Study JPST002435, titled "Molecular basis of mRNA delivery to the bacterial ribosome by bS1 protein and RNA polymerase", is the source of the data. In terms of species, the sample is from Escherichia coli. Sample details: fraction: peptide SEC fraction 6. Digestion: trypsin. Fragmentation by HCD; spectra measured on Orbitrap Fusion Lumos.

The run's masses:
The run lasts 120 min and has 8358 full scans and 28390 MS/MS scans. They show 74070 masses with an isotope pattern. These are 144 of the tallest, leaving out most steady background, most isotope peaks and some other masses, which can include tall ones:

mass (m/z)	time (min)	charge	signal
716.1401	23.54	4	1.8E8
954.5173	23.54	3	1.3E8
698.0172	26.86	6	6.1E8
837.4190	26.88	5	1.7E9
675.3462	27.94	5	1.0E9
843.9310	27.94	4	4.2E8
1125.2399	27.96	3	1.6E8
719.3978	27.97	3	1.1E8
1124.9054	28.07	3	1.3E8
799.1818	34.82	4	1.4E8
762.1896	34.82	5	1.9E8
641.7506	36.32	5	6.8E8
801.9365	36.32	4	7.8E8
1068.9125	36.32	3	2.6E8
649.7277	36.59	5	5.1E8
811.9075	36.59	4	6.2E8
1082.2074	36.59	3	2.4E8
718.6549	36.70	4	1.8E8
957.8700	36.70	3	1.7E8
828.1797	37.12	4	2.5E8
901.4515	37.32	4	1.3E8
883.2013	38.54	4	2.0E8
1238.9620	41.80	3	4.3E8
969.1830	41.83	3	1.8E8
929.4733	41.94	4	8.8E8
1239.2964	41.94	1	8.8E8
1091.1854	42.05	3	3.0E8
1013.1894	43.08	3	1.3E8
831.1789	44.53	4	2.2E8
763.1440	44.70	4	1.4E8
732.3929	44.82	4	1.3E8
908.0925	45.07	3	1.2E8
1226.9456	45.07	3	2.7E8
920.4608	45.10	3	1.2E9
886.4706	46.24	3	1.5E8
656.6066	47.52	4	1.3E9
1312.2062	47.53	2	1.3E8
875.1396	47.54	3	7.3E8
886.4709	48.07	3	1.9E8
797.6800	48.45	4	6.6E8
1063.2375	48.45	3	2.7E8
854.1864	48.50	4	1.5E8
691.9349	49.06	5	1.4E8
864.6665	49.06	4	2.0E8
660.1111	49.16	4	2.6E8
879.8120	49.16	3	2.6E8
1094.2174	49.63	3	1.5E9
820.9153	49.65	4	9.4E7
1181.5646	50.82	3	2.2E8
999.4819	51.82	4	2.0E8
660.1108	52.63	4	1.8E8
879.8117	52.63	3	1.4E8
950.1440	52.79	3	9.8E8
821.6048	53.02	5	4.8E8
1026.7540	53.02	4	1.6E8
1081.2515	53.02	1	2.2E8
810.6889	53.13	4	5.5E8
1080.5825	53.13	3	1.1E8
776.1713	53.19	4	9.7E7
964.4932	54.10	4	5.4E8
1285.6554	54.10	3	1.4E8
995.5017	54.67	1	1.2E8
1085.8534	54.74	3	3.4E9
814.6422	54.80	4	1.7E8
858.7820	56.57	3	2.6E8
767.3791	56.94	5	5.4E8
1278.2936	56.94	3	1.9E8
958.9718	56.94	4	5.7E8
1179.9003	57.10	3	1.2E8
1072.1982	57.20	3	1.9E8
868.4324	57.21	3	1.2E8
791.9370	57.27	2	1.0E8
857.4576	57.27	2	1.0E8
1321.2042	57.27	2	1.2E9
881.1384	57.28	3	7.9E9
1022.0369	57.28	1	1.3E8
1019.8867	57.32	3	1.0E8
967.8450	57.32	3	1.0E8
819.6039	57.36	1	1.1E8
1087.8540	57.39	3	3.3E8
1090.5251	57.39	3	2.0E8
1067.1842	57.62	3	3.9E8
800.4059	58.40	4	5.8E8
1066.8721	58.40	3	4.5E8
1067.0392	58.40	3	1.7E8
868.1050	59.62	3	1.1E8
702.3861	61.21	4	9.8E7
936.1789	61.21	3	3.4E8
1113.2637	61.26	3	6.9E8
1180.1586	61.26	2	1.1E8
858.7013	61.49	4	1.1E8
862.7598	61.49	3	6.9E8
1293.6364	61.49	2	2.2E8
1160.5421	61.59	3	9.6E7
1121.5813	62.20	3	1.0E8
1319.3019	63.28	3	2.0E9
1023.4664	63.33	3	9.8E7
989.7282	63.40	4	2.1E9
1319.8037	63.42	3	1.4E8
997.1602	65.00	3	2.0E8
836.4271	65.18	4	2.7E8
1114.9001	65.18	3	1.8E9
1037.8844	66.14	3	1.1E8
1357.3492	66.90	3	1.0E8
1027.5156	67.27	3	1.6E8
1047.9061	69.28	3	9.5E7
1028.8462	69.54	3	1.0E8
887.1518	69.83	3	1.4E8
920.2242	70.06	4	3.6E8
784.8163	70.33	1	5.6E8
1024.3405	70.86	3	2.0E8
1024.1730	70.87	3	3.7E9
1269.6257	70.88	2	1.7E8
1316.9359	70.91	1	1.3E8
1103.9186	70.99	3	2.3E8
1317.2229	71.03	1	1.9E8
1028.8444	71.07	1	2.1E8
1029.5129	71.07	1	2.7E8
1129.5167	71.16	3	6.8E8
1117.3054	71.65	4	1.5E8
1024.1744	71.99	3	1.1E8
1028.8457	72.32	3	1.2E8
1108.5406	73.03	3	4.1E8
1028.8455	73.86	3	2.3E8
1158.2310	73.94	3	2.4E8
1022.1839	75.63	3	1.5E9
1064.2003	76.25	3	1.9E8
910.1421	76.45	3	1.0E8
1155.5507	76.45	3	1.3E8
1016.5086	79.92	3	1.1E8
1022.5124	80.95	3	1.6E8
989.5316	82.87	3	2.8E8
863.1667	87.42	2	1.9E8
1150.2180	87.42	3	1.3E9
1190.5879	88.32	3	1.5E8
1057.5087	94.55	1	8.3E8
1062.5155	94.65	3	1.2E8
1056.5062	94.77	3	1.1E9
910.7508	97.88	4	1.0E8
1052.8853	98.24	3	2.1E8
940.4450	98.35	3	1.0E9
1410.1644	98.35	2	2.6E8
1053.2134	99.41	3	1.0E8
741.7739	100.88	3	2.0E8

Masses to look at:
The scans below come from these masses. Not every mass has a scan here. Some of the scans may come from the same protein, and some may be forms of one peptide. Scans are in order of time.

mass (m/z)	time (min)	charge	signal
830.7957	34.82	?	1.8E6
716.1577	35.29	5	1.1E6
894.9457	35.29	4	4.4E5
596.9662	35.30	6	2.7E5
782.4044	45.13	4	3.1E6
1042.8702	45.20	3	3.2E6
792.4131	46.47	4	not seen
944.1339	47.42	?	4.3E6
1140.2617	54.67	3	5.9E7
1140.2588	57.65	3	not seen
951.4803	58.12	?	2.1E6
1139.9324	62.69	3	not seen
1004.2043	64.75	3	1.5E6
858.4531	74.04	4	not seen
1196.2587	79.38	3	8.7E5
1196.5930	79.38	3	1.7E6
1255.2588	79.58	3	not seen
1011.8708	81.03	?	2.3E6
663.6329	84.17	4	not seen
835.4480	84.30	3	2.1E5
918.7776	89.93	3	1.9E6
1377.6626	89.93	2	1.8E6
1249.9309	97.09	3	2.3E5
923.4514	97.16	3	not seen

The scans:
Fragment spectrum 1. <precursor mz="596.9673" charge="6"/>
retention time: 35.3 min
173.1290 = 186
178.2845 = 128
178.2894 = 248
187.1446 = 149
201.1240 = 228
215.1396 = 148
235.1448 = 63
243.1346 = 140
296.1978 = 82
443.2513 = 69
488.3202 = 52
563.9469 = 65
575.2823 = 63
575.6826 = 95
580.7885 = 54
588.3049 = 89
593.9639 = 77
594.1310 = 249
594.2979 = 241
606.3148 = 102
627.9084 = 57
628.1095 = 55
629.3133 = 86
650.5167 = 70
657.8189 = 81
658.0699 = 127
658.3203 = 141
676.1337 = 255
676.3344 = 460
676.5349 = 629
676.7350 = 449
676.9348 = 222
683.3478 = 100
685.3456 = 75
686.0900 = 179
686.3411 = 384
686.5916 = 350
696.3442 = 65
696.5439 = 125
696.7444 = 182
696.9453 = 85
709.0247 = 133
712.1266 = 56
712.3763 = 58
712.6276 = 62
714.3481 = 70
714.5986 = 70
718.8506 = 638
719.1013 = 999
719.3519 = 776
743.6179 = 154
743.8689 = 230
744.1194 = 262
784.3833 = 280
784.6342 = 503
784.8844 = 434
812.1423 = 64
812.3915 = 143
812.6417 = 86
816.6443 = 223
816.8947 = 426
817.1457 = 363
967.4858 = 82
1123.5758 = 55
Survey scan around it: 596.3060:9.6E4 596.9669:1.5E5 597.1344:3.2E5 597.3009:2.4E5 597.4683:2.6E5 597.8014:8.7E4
Peptide matches:
* VTIEYVMLDHVNDGTEHAHQLAELLKDTPC[+57.0215]K (confidence 0.60)
Ions assigned:
- 173.13: a2
- 201.12: b2
- 296.20: b3-H2O
- 443.25: b4
- 588.30: b5-H2O
- 593.96: precursor-H2O 6+
- 594.13: precursor-NH3 6+
- 594.30: precursor-NH3 6+ 13C
- 606.31: b5
- 683.35: y18 3+
- 784.88: b14-H2O 2+

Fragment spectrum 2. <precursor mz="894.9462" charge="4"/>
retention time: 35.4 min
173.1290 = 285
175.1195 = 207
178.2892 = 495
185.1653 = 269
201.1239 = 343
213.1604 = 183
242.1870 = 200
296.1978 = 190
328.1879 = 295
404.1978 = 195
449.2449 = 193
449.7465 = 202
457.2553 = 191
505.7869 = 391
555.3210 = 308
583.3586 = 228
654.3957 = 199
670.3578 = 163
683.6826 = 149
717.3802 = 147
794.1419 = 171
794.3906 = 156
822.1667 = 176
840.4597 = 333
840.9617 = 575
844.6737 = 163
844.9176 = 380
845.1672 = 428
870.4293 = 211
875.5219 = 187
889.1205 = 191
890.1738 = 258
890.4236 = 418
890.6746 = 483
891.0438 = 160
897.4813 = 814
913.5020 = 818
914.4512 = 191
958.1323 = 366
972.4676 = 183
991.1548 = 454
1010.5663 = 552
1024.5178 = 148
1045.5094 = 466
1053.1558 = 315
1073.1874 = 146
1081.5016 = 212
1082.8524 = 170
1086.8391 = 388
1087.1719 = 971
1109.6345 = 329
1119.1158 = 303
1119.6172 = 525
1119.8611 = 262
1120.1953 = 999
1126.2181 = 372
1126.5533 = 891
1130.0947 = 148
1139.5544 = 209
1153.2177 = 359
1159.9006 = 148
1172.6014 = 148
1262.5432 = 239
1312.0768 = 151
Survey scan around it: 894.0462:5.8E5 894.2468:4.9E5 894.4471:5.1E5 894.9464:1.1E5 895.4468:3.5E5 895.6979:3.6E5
Peptide matches:
* VTIEYVMLDHVNDGTEHAHQLAELLKDTPC[+57.0215]K (confidence 0.90)
Ions assigned:
- 173.13: a2
- 201.12: b2
- 296.20: b3-H2O
- 404.20: y3
- 844.92: y29 4+
- 845.17: y29 4+ 13C
- 914.45: y24 3+
- 958.13: y25 3+
- 991.15: y26 3+
- 1024.52: y18 2+
- 1045.51: y27 3+
- 1081.50: b19 2+
- 1126.22: y29 3+
- 1126.55: y29 3+ 13C
- 1159.90: y30 3+

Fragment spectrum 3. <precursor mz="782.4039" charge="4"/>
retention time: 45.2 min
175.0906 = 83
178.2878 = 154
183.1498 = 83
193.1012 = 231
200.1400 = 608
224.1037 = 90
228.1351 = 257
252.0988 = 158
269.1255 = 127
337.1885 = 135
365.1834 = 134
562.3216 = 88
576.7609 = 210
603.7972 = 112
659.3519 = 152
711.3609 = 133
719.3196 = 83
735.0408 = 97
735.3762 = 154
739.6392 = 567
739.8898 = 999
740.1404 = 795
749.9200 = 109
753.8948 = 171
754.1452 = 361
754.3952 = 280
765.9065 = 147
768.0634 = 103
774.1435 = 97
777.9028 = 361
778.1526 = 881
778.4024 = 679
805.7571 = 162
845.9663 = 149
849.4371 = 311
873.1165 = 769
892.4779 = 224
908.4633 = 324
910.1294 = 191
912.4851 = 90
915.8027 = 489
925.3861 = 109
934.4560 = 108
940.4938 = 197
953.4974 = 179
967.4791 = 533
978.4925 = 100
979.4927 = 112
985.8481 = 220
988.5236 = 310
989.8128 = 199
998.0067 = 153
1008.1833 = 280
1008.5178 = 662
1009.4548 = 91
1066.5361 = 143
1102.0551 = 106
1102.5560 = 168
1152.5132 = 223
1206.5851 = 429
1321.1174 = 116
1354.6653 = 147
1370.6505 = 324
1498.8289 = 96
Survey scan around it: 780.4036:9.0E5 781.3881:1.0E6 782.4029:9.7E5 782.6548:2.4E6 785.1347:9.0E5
Peptide matches:
* NGPLQAMLVAHDGPVLGLHPMFGPDSGSLAK (confidence 0.99)
Ions assigned:
- 200.14: y2-H2O
- 252.10: b3-NH3
- 269.13: b3
- 365.18: b4-NH3
- 562.32: y6
- 603.80: y12 2+
- 711.36: y21 3+
- 735.04: y22 3+
- 735.38: y22 3+ 13C
- 739.64: y29 4+
- 739.89: y29 4+ 13C
- 740.14: y29 4+ 13C2
- 753.89: y30 4+
- 754.15: y30 4+ 13C
- 754.40: y30 4+ 13C2
- 768.06: y23 3+
- 777.90: precursor-H2O 4+
- 778.15: precursor-NH3 4+
- 778.40: precursor-NH3 4+ 13C
- 805.76: y24 3+
- 849.44: y25 3+
- 873.12: y26 3+
- 892.48: b18 2+
- 915.80: y27 3+
- 940.49: y19 2+
- 953.50: y28 3+
- 978.49: y10
- 979.49: y10 13C
- 985.85: y29 3+
- 998.01: y20 2+
- 1066.54: y21 2+
- 1102.06: y22 2+
- 1102.56: y22 2+ 13C
- 1206.59: y12

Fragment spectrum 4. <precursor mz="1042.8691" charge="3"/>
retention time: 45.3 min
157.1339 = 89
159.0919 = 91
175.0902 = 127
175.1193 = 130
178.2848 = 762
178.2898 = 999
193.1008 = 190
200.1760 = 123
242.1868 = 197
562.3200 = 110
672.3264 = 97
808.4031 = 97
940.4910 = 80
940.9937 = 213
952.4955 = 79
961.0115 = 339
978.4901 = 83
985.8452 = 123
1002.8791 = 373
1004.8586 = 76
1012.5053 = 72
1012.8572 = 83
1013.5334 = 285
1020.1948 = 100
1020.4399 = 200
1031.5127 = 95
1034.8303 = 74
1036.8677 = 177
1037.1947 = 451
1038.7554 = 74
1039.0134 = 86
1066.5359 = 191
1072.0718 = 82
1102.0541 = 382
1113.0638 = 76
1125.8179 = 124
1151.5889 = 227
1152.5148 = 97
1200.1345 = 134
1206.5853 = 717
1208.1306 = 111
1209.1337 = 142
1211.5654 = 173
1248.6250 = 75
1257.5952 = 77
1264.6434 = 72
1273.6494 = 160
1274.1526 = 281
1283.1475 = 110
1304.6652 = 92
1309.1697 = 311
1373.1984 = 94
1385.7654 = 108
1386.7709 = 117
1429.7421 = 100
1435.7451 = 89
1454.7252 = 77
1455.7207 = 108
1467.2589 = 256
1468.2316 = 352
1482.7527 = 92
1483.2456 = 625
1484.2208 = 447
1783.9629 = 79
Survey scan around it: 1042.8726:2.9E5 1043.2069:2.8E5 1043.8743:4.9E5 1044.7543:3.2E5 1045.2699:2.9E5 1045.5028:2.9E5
The same neutral mass as scan 3, at another charge and at about the same time. Recurring here: scan 3's y6, y10, y12, y19 2+, y21 2+, y22 2+ and y29 3+.
Peptide matches:
* NGPLQAMLVAHDGPVLGLHPMFGPDSGSLAK (confidence 0.90)
Ions assigned:
- 562.32: y6
- 672.33: y13 2+
- 808.40: b8-NH3
- 940.49: y19 2+
- 952.50: b19-NH3 2+
- 961.01: b19 2+
- 978.49: y10
- 985.85: y29 3+
- 1004.86: y30 3+
- 1036.87: precursor-H2O 3+
- 1037.19: precursor-NH3 3+
- 1066.54: y21 2+
- 1102.05: y22 2+
- 1151.59: y23 2+
- 1206.59: y12
- 1208.13: y24 2+
- 1264.64: y25-H2O 2+
- 1273.65: y25 2+
- 1274.15: y25 2+ 13C
- 1283.15: b25 2+
- 1309.17: y26 2+
- 1373.20: y27 2+
- 1429.74: y28 2+
- 1482.75: b15-H2O
- 1783.96: b18

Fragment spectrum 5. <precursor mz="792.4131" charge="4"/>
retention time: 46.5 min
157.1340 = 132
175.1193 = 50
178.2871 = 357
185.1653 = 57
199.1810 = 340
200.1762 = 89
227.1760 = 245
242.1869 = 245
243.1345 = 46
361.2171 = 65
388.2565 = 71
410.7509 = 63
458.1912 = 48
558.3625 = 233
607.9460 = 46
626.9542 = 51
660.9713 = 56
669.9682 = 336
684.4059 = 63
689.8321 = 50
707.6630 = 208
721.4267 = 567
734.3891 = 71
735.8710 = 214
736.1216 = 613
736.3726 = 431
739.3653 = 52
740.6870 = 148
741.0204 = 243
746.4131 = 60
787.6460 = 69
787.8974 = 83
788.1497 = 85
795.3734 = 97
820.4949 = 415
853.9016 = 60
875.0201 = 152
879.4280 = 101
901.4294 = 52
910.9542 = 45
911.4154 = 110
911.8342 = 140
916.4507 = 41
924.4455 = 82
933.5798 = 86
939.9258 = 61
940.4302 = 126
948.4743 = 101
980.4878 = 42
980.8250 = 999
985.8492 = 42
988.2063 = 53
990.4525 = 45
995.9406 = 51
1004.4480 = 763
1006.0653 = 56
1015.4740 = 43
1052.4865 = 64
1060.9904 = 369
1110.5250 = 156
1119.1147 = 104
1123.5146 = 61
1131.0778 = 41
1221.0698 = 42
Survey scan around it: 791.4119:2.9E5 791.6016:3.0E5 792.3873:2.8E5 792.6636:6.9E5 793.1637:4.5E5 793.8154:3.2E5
Peptide matches:
* ILPPDINSGLYHFHVNDDGEIVYGIGAIK (confidence 0.90)
Ions assigned:
- 199.18: a2
- 227.18: b2
- 242.19: y2-H2O
- 361.22: y7 2+
- 388.26: y4
- 410.75: y8 2+
- 558.36: y6
- 721.43: y7
- 734.39: b13 2+
- 735.87: y27 4+
- 736.12: y27 4+ 13C
- 736.37: y27 4+ 13C2
- 746.41: b7-NH3
- 788.15: precursor-NH3 4+
- 820.49: y8
- 933.58: y9
- 948.47: y26 3+
- 980.83: y27 3+

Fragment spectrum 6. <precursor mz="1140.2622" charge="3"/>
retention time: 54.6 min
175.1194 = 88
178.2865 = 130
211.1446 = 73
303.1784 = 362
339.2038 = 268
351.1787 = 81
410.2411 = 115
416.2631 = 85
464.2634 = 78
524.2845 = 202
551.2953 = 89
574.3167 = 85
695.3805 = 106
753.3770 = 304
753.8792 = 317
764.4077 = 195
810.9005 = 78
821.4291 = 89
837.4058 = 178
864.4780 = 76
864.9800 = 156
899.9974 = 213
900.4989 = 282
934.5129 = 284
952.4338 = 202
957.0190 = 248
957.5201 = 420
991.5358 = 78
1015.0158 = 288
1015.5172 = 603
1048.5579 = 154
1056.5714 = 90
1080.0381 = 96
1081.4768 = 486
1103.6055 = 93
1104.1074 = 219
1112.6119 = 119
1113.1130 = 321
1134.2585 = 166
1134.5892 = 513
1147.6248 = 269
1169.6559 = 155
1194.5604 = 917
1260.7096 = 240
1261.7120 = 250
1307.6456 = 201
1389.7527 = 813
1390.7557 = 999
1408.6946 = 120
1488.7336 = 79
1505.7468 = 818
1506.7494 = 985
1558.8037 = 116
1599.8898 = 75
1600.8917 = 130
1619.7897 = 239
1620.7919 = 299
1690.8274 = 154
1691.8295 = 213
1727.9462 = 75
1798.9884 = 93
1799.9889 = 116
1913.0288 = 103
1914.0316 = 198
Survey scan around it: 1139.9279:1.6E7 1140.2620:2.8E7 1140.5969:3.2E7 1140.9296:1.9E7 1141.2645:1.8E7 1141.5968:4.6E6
Peptide matches:
* NVHLSGGVGIGGVLEPLQANPTIIEDNC[+57.0215]FIGAR at M+1 (confidence 0.90)
Ions assigned:
- 175.12: y1
- 211.14: PL internal
- 303.18: y3
- 339.20: PLQ internal
- 351.18: b3
- 410.24: PLQA internal
- 416.26: y4
- 464.26: b4
- 524.28: PLQAN internal
- 551.30: b5
- 574.32: b13 2+
- 695.38: b15 2+
- 753.38: y13 2+
- 753.88: y13 2+ 13C
- 764.41: b8
- 821.43: b9
- 837.41: y7
- 864.48: b18 2+
- 864.98: b18 2+ 13C
- 900.00: b19 2+
- 900.50: b19 2+ 13C
- 934.51: b10
- 952.43: y8
- 957.02: b20 2+
- 957.52: b20 2+ 13C
- 991.54: b11
- 1015.02: y18 2+
- 1015.52: y18 2+ 13C
- 1048.56: b12
- 1081.48: y9
- 1103.61: b23-H2O 2+
- 1104.11: b23-NH3 2+
- 1112.61: b23 2+
- 1113.11: b23 2+ 13C
- 1134.26: precursor-NH3 3+
- 1134.59: precursor-NH3 3+ 13C
- 1147.62: b13
- 1194.56: y10
- 1260.71: b14
- 1261.71: b14 13C
- 1307.65: y11
- 1389.75: b15
- 1390.76: b15 13C
- 1408.69: y12
- 1505.75: y13
- 1506.75: y13 13C
- 1599.89: b17
- 1600.89: b17 13C
- 1619.79: y14
- 1620.79: y14 13C
- 1690.83: y15
- 1691.83: y15 13C
- 1727.95: b18
- 1798.99: b19
- 1799.99: b19 13C
- 1913.03: b20
- 1914.03: b20 13C

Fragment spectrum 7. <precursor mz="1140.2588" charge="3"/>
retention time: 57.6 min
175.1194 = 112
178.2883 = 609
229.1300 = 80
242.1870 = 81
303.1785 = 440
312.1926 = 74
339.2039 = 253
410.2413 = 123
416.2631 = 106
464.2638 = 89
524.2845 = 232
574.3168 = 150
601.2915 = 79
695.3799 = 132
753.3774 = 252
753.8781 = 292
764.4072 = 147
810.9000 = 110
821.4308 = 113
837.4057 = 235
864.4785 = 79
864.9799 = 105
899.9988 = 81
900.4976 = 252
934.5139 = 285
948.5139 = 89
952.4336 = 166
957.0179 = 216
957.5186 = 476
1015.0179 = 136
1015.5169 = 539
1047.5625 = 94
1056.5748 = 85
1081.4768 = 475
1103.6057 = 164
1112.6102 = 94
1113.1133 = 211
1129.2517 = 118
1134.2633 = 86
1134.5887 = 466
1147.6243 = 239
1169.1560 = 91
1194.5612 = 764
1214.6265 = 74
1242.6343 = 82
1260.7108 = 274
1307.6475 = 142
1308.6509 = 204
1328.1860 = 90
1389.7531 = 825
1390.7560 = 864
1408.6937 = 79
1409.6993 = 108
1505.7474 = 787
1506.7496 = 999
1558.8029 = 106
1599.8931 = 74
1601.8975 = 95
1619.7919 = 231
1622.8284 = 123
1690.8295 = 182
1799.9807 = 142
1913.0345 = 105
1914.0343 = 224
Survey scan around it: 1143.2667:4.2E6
Peptide matches:
* NVHLSGGVGIGGVLEPLQANPTIIEDNC[+57.0215]FIGAR at M+1 (confidence 0.90)
Ions assigned:
- 175.12: y1
- 229.13: y2-NH3
- 303.18: y3
- 312.19: PTI internal
- 339.20: PLQ internal
- 410.24: PLQA internal
- 416.26: y4
- 464.26: b4
- 524.28: PLQAN internal
- 574.32: b13 2+
- 695.38: b15 2+
- 753.38: y13 2+
- 753.88: y13 2+ 13C
- 764.41: b8
- 821.43: b9
- 837.41: y7
- 864.48: b18 2+
- 864.98: b18 2+ 13C
- 900.00: b19 2+
- 900.50: b19 2+ 13C
- 934.51: b10
- 948.51: b20-NH3 2+
- 952.43: y8
- 957.02: b20 2+
- 957.52: b20 2+ 13C
- 1015.02: y18 2+
- 1015.52: y18 2+ 13C
- 1047.56: b22-NH3 2+
- 1081.48: y9
- 1103.61: b23-H2O 2+
- 1112.61: b23 2+
- 1113.11: b23 2+ 13C
- 1134.26: precursor-NH3 3+
- 1134.59: precursor-NH3 3+ 13C
- 1147.62: b13
- 1169.16: b24 2+
- 1194.56: y10
- 1242.63: y23 2+
- 1260.71: b14
- 1307.65: y11
- 1308.65: y11 13C
- 1389.75: b15
- 1390.76: b15 13C
- 1408.69: y12
- 1409.70: y12 13C
- 1505.75: y13
- 1506.75: y13 13C
- 1599.89: b17
- 1619.79: y14
- 1690.83: y15
- 1913.03: b20
- 1914.03: b20 13C

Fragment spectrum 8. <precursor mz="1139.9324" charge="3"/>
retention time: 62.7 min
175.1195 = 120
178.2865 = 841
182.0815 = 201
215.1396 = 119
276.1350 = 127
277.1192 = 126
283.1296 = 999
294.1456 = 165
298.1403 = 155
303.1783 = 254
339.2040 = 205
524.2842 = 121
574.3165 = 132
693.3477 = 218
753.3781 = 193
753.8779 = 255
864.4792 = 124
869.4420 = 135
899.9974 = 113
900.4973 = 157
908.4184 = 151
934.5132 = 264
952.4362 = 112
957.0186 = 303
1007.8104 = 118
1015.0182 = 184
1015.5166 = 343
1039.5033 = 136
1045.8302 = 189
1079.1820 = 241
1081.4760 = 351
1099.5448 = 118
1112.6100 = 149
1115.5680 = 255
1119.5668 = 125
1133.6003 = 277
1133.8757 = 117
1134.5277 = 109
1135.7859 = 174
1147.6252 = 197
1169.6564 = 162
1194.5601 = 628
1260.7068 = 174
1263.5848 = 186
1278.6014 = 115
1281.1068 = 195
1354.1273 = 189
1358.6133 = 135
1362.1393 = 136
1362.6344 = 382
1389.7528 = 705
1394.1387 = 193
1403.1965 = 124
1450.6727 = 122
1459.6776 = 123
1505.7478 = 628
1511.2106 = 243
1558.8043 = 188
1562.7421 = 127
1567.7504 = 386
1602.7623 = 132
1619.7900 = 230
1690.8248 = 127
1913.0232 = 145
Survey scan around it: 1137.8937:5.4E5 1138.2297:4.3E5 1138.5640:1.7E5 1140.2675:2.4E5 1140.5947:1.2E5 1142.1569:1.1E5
Peptide matches:
* NVHLSGGVGIGGVLEPLQANPTIIEDNC[+57.0215]FIGAR (confidence 0.90)
Ions assigned:
- 175.12: y1
- 303.18: y3
- 339.20: PLQ internal
- 524.28: PLQAN internal
- 574.32: b13 2+
- 753.38: y13 2+
- 753.88: y13 2+ 13C
- 864.48: b18 2+
- 900.00: b19 2+
- 900.50: b19 2+ 13C
- 934.51: b10
- 952.44: y8
- 957.02: b20 2+
- 1015.02: y18 2+
- 1015.52: y18 2+ 13C
- 1081.48: y9
- 1112.61: b23 2+
- 1147.63: b13
- 1194.56: y10
- 1260.71: b14
- 1389.75: b15
- 1505.75: y13
- 1602.76: y14-NH3
- 1619.79: y14
- 1690.82: y15
- 1913.02: b20

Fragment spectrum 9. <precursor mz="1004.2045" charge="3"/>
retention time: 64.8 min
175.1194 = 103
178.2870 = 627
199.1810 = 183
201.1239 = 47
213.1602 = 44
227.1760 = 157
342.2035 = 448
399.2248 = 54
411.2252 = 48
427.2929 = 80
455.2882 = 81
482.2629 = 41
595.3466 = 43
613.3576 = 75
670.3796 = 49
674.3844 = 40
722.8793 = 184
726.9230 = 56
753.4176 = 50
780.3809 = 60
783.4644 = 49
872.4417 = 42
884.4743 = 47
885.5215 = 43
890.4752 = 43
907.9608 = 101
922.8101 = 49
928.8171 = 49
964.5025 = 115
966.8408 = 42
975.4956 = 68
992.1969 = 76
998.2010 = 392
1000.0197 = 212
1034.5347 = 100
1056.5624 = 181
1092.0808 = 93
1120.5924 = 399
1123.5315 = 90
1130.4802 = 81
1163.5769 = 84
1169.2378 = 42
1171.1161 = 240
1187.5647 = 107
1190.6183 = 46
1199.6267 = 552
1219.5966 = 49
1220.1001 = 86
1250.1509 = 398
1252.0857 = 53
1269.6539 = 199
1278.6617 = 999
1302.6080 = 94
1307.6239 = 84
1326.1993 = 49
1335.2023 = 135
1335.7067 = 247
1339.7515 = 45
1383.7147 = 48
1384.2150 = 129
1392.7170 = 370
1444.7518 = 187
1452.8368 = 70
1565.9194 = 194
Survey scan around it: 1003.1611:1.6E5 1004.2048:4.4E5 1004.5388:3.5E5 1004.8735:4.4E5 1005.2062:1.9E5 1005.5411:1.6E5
Peptide matches:
* ILDLGTGTGAIALALASERPDC[+57.0215]EIIAVDR (confidence 0.99)
Ions assigned:
- 175.12: y1
- 199.18: a2
- 227.18: b2
- 342.20: b3
- 399.22: LDLG internal
- 427.29: a4
- 455.29: b4
- 595.35: b6-H2O
- 613.36: b6
- 670.38: b7
- 753.42: b8-H2O
- 780.38: y13 2+
- 872.44: y15 2+
- 890.48: y26 3+
- 907.96: y16 2+
- 928.82: y27 3+
- 964.50: y17 2+
- 975.50: y8
- 998.20: precursor-H2O 3+
- 1000.02: y18 2+
- 1056.56: y19 2+
- 1092.08: y20 2+
- 1120.59: y21 2+
- 1171.12: y22 2+
- 1190.62: y23-H2O 2+
- 1199.63: y23 2+
- 1250.15: y24 2+
- 1269.65: y25-H2O 2+
- 1278.66: y25 2+
- 1326.20: y26-H2O 2+
- 1335.20: y26 2+
- 1335.71: y26 2+ 13C
- 1383.71: y27-H2O 2+
- 1384.22: y27-NH3 2+
- 1392.72: y27 2+
Likely also present: IVIAGEITEADKVLLPAIESC[+57.0215]INTQALK, 3+, precursor 1003.90. Ions: b2 213.16, y6 674.38, y9 1034.53, y10 1163.58, b13 1339.75, y13 1444.75, b14 1452.84, b15 1565.92

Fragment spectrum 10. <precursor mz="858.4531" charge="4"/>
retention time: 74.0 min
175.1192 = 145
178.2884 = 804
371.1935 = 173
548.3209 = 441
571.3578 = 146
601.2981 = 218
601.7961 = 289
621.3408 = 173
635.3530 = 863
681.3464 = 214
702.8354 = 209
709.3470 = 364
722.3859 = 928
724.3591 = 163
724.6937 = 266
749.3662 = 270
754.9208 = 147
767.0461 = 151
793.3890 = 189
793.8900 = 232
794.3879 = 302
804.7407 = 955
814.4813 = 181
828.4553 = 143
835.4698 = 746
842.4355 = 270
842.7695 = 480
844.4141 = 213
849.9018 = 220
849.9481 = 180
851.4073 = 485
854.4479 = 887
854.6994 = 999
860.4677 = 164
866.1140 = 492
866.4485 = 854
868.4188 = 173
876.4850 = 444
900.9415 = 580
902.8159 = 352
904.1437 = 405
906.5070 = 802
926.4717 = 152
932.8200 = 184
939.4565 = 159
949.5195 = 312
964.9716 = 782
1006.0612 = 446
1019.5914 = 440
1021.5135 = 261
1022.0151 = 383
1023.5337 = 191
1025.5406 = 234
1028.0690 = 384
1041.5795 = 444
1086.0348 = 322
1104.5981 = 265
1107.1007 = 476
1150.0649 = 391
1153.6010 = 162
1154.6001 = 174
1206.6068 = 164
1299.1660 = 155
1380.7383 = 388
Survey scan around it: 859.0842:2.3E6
Peptide matches:
* HFATFAYGLHLAEENVQLEQLLALSSPIYR (confidence 0.90)
Ions assigned:
- 175.12: y1
- 371.19: QLE internal
- 548.32: y4
- 635.35: y5
- 681.35: b18 3+
- 722.39: y6
- 724.36: b19 3+
- 724.69: b19 3+ 13C
- 767.05: b20 3+
- 794.39: b14 2+
- 804.74: b21 3+
- 835.47: y7
- 842.44: b22 3+
- 842.77: b22 3+ 13C
- 851.41: b15 2+
- 866.11: b23 3+
- 866.45: b23 3+ 13C
- 900.94: b16 2+
- 906.51: y8
- 932.82: b25 3+
- 964.97: b17 2+
- 1019.59: y9
- 1021.51: b18 2+
- 1022.02: b18 2+ 13C
- 1086.03: b19 2+
- 1150.06: b20 2+
- 1206.61: b21 2+

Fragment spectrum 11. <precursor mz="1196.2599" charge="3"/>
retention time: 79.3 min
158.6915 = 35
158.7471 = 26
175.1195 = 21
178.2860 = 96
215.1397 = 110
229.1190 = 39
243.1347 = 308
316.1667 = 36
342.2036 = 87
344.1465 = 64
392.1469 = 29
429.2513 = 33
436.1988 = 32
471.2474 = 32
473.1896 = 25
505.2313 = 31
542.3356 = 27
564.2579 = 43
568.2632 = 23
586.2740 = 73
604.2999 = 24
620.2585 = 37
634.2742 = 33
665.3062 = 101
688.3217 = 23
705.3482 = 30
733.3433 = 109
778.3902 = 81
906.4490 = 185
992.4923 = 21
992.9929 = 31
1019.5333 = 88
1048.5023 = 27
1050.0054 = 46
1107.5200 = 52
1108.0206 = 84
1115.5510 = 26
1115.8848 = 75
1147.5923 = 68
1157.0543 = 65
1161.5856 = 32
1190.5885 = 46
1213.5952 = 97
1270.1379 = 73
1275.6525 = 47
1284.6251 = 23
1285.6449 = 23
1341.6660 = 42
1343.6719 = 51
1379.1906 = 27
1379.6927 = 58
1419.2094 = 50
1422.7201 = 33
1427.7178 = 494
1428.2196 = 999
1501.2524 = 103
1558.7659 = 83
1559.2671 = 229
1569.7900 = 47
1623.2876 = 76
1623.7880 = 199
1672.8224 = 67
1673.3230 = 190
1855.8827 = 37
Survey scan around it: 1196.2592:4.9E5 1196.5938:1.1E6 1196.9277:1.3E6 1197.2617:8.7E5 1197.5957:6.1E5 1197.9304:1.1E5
Peptide matches:
* IEVEDFPAFILVDDKGNDFFQQIQLTQC[+57.0215]TR (confidence 0.99)
Ions assigned:
- 175.12: y1
- 215.14: a2
- 229.12: EV internal
- 243.13: b2
- 316.17: FPA internal
- 342.20: b3
- 344.15: VED internal
- 392.15: EDF internal
- 429.25: PAFI internal
- 436.20: y3
- 471.25: b4
- 473.19: EVED internal
- 542.34: PAFIL internal
- 564.26: y4
- 568.26: b5-H2O
- 586.27: b5
- 665.31: y5
- 705.35: a6
- 733.34: b6
- 778.39: y6
- 906.45: y7
- 992.49: y16 2+
- 992.99: y16 2+ 13C
- 1019.53: y8
- 1048.50: b9
- 1050.01: y17 2+
- 1107.52: y18 2+
- 1108.02: y18 2+ 13C
- 1115.55: y28 3+
- 1115.88: y28 3+ 13C
- 1147.59: y9
- 1157.05: y19 2+
- 1161.59: b10
- 1190.59: precursor-NH3 3+
- 1213.60: y20 2+
- 1270.14: y21 2+
- 1275.65: y10
- 1284.63: b22 2+
- 1343.67: y22 2+
- 1379.19: y23 2+
- 1379.69: y23 2+ 13C
- 1419.21: y24-NH3 2+
- 1422.72: y11
- 1427.72: y24 2+
- 1428.22: y24 2+ 13C
- 1501.25: y25 2+
- 1558.77: y26 2+
- 1559.27: y26 2+ 13C
- 1569.79: y12
- 1623.29: y27 2+
- 1623.79: y27 2+ 13C
- 1672.82: y28 2+
- 1673.32: y28 2+ 13C
- 1855.88: y15

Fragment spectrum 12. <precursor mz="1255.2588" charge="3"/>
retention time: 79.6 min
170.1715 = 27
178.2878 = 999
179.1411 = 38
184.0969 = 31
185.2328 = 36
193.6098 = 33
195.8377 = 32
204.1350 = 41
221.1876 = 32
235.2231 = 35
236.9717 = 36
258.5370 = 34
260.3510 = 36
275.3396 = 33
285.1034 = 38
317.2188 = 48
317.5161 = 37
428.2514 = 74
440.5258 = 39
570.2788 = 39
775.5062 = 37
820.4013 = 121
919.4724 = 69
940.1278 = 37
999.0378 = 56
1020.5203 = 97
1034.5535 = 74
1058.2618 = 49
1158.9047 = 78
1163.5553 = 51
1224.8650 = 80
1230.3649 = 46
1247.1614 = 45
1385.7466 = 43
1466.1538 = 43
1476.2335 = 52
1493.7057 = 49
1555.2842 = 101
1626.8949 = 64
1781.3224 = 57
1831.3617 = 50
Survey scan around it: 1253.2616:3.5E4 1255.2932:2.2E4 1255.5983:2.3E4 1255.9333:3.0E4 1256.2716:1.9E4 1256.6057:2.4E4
Peptide matches:
* NTVLM[+15.9949]PSYVNIGAYVDEGTMVDTWATVGSC[+57.0215]AQIGK (confidence 0.40)
* NTVLMPSYVNIGAYVDEGTM[+15.9949]VDTWATVGSC[+57.0215]AQIGK (confidence 0.20)
Ions assigned (first sequence):
- 204.14: y2
- 317.22: y3
- 428.25: b4
- 820.40: y8
- 919.47: y9
- 1020.52: y10
- 1493.71: y14

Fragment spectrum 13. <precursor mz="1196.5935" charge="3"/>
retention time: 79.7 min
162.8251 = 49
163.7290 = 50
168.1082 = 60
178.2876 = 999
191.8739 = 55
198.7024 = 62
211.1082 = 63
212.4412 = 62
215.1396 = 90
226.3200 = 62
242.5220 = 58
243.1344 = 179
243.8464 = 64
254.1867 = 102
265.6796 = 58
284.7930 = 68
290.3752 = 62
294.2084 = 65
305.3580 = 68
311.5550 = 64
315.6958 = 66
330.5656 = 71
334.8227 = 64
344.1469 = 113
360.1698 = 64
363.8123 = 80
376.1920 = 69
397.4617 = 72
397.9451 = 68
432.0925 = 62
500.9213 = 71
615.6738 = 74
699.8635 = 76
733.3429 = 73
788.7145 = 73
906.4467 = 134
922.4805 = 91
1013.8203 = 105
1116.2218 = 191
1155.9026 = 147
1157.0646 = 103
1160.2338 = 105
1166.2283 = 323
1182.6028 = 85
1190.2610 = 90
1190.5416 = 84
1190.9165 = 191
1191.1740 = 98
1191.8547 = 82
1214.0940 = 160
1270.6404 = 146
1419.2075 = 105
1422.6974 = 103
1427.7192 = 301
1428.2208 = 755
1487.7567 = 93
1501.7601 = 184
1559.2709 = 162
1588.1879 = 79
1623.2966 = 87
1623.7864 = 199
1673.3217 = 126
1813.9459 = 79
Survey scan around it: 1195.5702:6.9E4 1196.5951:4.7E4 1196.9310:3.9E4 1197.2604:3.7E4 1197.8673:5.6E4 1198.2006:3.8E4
Compared with scan 11, the neutral mass is about 1.00 Da heavier. The peaks in common include that scan's b2, b6, y7 and y11. Moved by the same mass, divided by the ion's charge: scan 11's y20 2+ to 1214.09, y21 2+ to 1270.64, y24 2+ to 1428.22, y25 2+ to 1501.76, y26 2+ to 1559.27.
Peptide matches:
* IEVEDFPAFILVDDKGN[+0.9840]DFFQQIQLTQC[+57.0215]TR (confidence 0.60)
* IEVEDFPAFILVDDKGNDFFQ[+0.9840]QIQLTQC[+57.0215]TR (confidence 0.10)
* IEVEDFPAFILVDDKGNDFFQQ[+0.9840]IQLTQC[+57.0215]TR (confidence 0.05)
Ions assigned (first sequence):
- 215.14: a2
- 243.13: b2
- 344.15: VED internal
- 733.34: b6
- 906.45: y7
- 1157.06: b20 2+
- 1190.92: precursor-NH3 3+
- 1214.09: y20 2+
- 1270.64: y21 2+
- 1419.21: y24-H2O 2+
- 1422.70: y11
- 1428.22: y24 2+
- 1501.76: y25 2+
- 1559.27: y26 2+
- 1623.79: y27 2+
- 1673.32: y28 2+

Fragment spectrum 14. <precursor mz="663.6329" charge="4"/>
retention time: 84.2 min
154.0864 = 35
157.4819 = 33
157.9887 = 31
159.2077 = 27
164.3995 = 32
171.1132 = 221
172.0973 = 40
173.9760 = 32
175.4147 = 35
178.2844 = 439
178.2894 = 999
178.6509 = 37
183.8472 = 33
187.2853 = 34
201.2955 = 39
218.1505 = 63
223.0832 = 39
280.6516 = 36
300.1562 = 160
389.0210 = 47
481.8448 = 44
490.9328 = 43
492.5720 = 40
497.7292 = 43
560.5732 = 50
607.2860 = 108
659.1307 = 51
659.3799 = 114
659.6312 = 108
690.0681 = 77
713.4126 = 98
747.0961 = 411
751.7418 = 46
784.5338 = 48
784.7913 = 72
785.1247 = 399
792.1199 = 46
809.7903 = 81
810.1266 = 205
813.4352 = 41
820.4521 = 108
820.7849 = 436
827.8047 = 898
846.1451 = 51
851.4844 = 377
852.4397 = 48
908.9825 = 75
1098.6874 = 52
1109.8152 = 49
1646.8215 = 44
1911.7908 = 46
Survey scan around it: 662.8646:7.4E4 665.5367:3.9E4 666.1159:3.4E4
Peptide matches:
* VAELTALRDQIDEVDKALLNLLAK (confidence 0.90)
Ions assigned:
- 171.11: b2
- 218.15: y2
- 300.16: b3
- 659.13: precursor-H2O 4+
- 659.38: precursor-NH3 4+
- 659.63: precursor-NH3 4+ 13C
- 713.41: y19 3+
- 747.10: y20 3+
- 784.53: y7
- 784.79: y21 3+
- 827.80: y22 3+
- 851.48: y23 3+
- 1098.69: y10

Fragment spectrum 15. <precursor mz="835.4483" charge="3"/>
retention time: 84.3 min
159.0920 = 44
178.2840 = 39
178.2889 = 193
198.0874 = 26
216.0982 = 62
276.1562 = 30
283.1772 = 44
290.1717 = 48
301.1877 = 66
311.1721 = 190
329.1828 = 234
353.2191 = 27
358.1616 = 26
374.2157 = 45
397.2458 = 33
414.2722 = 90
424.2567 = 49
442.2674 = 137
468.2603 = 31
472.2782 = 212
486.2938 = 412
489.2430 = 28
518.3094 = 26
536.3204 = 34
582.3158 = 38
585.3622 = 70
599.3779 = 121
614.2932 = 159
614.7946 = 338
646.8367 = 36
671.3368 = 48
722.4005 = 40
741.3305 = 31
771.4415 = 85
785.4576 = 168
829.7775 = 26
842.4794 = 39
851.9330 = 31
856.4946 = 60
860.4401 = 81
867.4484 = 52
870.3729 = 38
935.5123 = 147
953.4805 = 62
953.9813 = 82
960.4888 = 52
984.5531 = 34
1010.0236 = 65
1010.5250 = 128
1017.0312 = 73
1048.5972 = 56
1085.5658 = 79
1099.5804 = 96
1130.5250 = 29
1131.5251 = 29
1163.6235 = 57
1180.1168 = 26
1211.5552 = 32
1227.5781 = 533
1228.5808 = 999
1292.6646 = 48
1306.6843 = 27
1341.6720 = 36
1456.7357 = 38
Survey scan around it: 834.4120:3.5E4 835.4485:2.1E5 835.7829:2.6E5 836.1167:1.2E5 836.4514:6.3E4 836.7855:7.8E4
Peptide matches:
* AIHTLWNVLDELDQAWLPVE[+14.0157]K (confidence 0.85)
Ions assigned:
- 159.09: imm W
- 290.17: y2
- 358.16: LDE internal
- 468.26: b8 2+
- 486.29: y4
- 518.31: b5-H2O
- 536.32: b5
- 582.32: b10 2+
- 599.38: y5
- 646.84: b11 2+
- 722.40: b6
- 785.46: y6
- 829.78: precursor-NH3 3+
- 851.93: b15-NH3 2+
- 856.49: y7
- 860.44: b15 2+
- 935.51: b8
- 953.48: b16 2+
- 953.98: b16 2+ 13C
- 984.55: y8
- 1010.02: b17 2+
- 1010.53: b17 2+ 13C
- 1048.60: b9
- 1099.58: y9
- 1163.62: b10
- 1292.66: b11
- 1456.74: y12

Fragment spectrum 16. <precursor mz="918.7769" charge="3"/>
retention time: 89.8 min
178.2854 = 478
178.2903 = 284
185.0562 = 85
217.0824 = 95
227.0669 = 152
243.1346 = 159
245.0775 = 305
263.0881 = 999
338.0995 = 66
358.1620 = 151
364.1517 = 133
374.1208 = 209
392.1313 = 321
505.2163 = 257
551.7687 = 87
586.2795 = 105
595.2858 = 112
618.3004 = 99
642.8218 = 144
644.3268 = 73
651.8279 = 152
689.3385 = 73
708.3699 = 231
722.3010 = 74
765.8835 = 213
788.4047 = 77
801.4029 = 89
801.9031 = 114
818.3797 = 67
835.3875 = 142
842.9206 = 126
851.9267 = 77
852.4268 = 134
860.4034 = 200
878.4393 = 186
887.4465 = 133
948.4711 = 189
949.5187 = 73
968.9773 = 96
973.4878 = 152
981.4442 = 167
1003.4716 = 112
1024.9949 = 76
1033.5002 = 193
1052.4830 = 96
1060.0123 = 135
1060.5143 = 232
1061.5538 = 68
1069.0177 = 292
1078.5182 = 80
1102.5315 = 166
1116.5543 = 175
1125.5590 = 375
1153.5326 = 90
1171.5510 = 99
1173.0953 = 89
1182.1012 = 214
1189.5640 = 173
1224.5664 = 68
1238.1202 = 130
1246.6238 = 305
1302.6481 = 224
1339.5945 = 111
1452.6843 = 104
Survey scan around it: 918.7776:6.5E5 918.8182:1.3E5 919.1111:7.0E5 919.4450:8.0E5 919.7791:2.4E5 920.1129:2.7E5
Peptide matches:
* IKASDESELESLLDATAYEALLEDE (confidence 0.99)
Ions assigned:
- 217.08: ES internal
- 243.13: EL internal
- 245.08: y2-H2O
- 263.09: y2
- 358.16: LED internal
- 364.15: AYE internal
- 374.12: y3-H2O
- 392.13: y3
- 505.22: y4
- 551.77: b10 2+
- 586.28: b11-H2O 2+
- 595.29: b11 2+
- 618.30: y5
- 642.82: b12-H2O 2+
- 644.33: b6
- 651.83: b12 2+
- 689.34: y6
- 708.37: b13 2+
- 765.88: b14 2+
- 801.40: b15 2+
- 801.90: b15 2+ 13C
- 818.38: y7
- 842.92: b16-H2O 2+
- 851.93: b16 2+
- 852.43: b16 2+ 13C
- 860.40: b8
- 878.44: b17-H2O 2+
- 887.45: b17 2+
- 968.98: b18 2+
- 973.49: b9
- 981.44: y8
- 1024.99: b19-NH3 2+
- 1033.50: b19 2+
- 1052.48: y9
- 1060.01: b20-H2O 2+
- 1060.51: b20-H2O 2+ 13C
- 1069.02: b20 2+
- 1102.53: b10
- 1116.55: b21-H2O 2+
- 1125.56: b21 2+
- 1153.53: y10
- 1171.55: b11-H2O
- 1173.10: b22-H2O 2+
- 1182.10: b22 2+
- 1189.56: b11
- 1224.57: y11
- 1238.12: b23-NH3 2+
- 1246.62: b23 2+
- 1302.65: b12
- 1339.59: y12
- 1452.68: y13

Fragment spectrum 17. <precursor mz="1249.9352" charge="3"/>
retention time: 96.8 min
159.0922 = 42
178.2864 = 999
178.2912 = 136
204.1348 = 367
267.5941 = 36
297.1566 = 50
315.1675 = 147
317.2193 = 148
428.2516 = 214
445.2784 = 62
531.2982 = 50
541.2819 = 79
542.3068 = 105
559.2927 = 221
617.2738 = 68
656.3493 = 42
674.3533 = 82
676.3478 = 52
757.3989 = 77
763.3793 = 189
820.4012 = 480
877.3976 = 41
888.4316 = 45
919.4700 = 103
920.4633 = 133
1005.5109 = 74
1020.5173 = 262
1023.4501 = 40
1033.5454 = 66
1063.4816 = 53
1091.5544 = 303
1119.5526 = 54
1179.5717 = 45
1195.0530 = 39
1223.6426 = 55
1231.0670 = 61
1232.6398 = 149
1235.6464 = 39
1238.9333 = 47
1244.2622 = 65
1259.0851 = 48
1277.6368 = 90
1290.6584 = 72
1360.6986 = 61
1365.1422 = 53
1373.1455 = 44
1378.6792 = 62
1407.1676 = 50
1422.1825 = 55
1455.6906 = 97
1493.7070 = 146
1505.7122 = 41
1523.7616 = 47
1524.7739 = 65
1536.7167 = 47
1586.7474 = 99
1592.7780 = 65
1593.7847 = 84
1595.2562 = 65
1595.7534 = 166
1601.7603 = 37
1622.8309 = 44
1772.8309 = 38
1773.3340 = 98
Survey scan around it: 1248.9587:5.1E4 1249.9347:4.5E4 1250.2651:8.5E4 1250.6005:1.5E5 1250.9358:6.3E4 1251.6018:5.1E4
Peptide matches:
* NTVLMPSYVNIGAYVDEGTMVDTWATVGSC[+57.0215]AQIGK (confidence 0.99)
Ions assigned:
- 159.09: imm W
- 204.13: y2
- 297.16: b3-H2O
- 315.17: b3
- 317.22: y3
- 428.25: b4
- 445.28: y4
- 531.30: a5
- 541.28: b5-H2O
- 559.29: b5
- 656.35: b6
- 674.35: PSYVNI internal
- 676.35: y6
- 763.38: y7
- 820.40: y8
- 888.43: b8-H2O
- 919.47: y9
- 1005.51: b9
- 1020.52: y10
- 1063.48: y20 2+
- 1091.55: y11
- 1119.55: b10
- 1232.64: b11
- 1244.26: precursor-NH3 3+
- 1277.64: y12
- 1360.70: b13
- 1378.68: y13
- 1493.71: y14
- 1523.76: b14
- 1524.77: b14 13C
- 1586.75: y30-NH3 2+
- 1592.78: y15
- 1593.78: y15 13C
- 1595.26: y30 2+
- 1595.75: y30 2+ 13C
- 1622.83: b15

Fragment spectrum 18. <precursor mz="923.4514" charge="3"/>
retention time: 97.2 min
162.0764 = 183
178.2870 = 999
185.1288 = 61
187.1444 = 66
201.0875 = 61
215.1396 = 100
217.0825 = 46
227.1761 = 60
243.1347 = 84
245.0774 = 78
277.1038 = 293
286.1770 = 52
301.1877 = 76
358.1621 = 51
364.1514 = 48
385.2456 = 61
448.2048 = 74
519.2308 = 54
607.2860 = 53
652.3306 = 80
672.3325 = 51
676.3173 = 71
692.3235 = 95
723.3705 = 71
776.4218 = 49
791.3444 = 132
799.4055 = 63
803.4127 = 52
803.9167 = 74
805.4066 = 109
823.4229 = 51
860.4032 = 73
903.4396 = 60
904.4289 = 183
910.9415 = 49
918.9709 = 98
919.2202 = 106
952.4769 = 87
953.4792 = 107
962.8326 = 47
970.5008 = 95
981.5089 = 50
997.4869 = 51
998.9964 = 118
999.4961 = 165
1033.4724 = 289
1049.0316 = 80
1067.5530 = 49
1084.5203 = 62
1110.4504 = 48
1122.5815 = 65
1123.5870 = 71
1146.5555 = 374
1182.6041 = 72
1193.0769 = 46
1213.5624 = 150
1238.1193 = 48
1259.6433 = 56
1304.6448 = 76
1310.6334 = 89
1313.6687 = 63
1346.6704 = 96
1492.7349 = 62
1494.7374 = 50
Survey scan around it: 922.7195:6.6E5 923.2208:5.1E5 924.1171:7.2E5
Peptide matches:
* IKASDESELESLLDATAYEALLEDE[+14.0157] (confidence 0.40)
Ions assigned:
- 162.08: y1
- 277.10: y2
- 519.23: y4
- 860.40: b8
- 1084.52: b10-H2O
- 1238.12: b23-NH3 2+

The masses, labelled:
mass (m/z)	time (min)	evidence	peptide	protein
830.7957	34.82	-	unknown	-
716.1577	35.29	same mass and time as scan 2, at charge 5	VTIEYVMLDHVNDGTEHAHQLAELLKDTPC[+57.0215]K	rlmN
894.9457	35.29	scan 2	VTIEYVMLDHVNDGTEHAHQLAELLKDTPC[+57.0215]K	rlmN
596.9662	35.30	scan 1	VTIEYVMLDHVNDGTEHAHQLAELLKDTPC[+57.0215]K (uncertain)	rlmN, if the peptide is right
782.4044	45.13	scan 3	NGPLQAMLVAHDGPVLGLHPMFGPDSGSLAK	tyrA
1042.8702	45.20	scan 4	NGPLQAMLVAHDGPVLGLHPMFGPDSGSLAK	tyrA
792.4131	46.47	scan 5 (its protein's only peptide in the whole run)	ILPPDINSGLYHFHVNDDGEIVYGIGAIK	dnaE (rests on one peptide)
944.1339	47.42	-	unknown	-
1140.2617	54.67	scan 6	NVHLSGGVGIGGVLEPLQANPTIIEDNC[+57.0215]FIGAR at M+1	dapD
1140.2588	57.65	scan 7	NVHLSGGVGIGGVLEPLQANPTIIEDNC[+57.0215]FIGAR at M+1	dapD
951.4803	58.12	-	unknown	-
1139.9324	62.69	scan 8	NVHLSGGVGIGGVLEPLQANPTIIEDNC[+57.0215]FIGAR	dapD
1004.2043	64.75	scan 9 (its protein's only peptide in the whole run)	ILDLGTGTGAIALALASERPDC[+57.0215]EIIAVDR	prmC (rests on one peptide)
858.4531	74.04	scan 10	HFATFAYGLHLAEENVQLEQLLALSSPIYR	tyrA
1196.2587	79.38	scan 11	IEVEDFPAFILVDDKGNDFFQQIQLTQC[+57.0215]TR	fumA
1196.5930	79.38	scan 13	IEVEDFPAFILVDDKGN[+0.9840]DFFQQIQLTQC[+57.0215]TR (uncertain)	fumA, if the peptide is right
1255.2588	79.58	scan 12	NTVLM[+15.9949]PSYVNIGAYVDEGTMVDTWATVGSC[+57.0215]AQIGK (only a guess)	dapD, if the peptide is right
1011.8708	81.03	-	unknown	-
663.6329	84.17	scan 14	VAELTALRDQIDEVDKALLNLLAK	tyrA
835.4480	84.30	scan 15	AIHTLWNVLDELDQAWLPVE[+14.0157]K	gpmA
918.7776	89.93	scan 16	IKASDESELESLLDATAYEALLEDE	gcvH
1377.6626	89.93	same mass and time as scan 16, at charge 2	IKASDESELESLLDATAYEALLEDE	gcvH
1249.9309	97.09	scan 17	NTVLMPSYVNIGAYVDEGTMVDTWATVGSC[+57.0215]AQIGK	dapD
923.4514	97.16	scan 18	IKASDESELESLLDATAYEALLEDE[+14.0157] (only a guess)	gcvH, if the peptide is right

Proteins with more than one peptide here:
- Scans 3, 4, 10 and 14: 3 peptides of T-protein (tyrA, P07023). These scans cover residues 2-25, 179-209 and 257-286 of its 373 residues.
- Scans 6, 7, 8 and 17: 2 peptides of 2,3,4,5-tetrahydropyridine-2,6-dicarboxylate N-succinyltransferase (dapD, Q8X8Y7). These scans cover residues 120-187 of its 274 residues. Scan 12 may belong here too.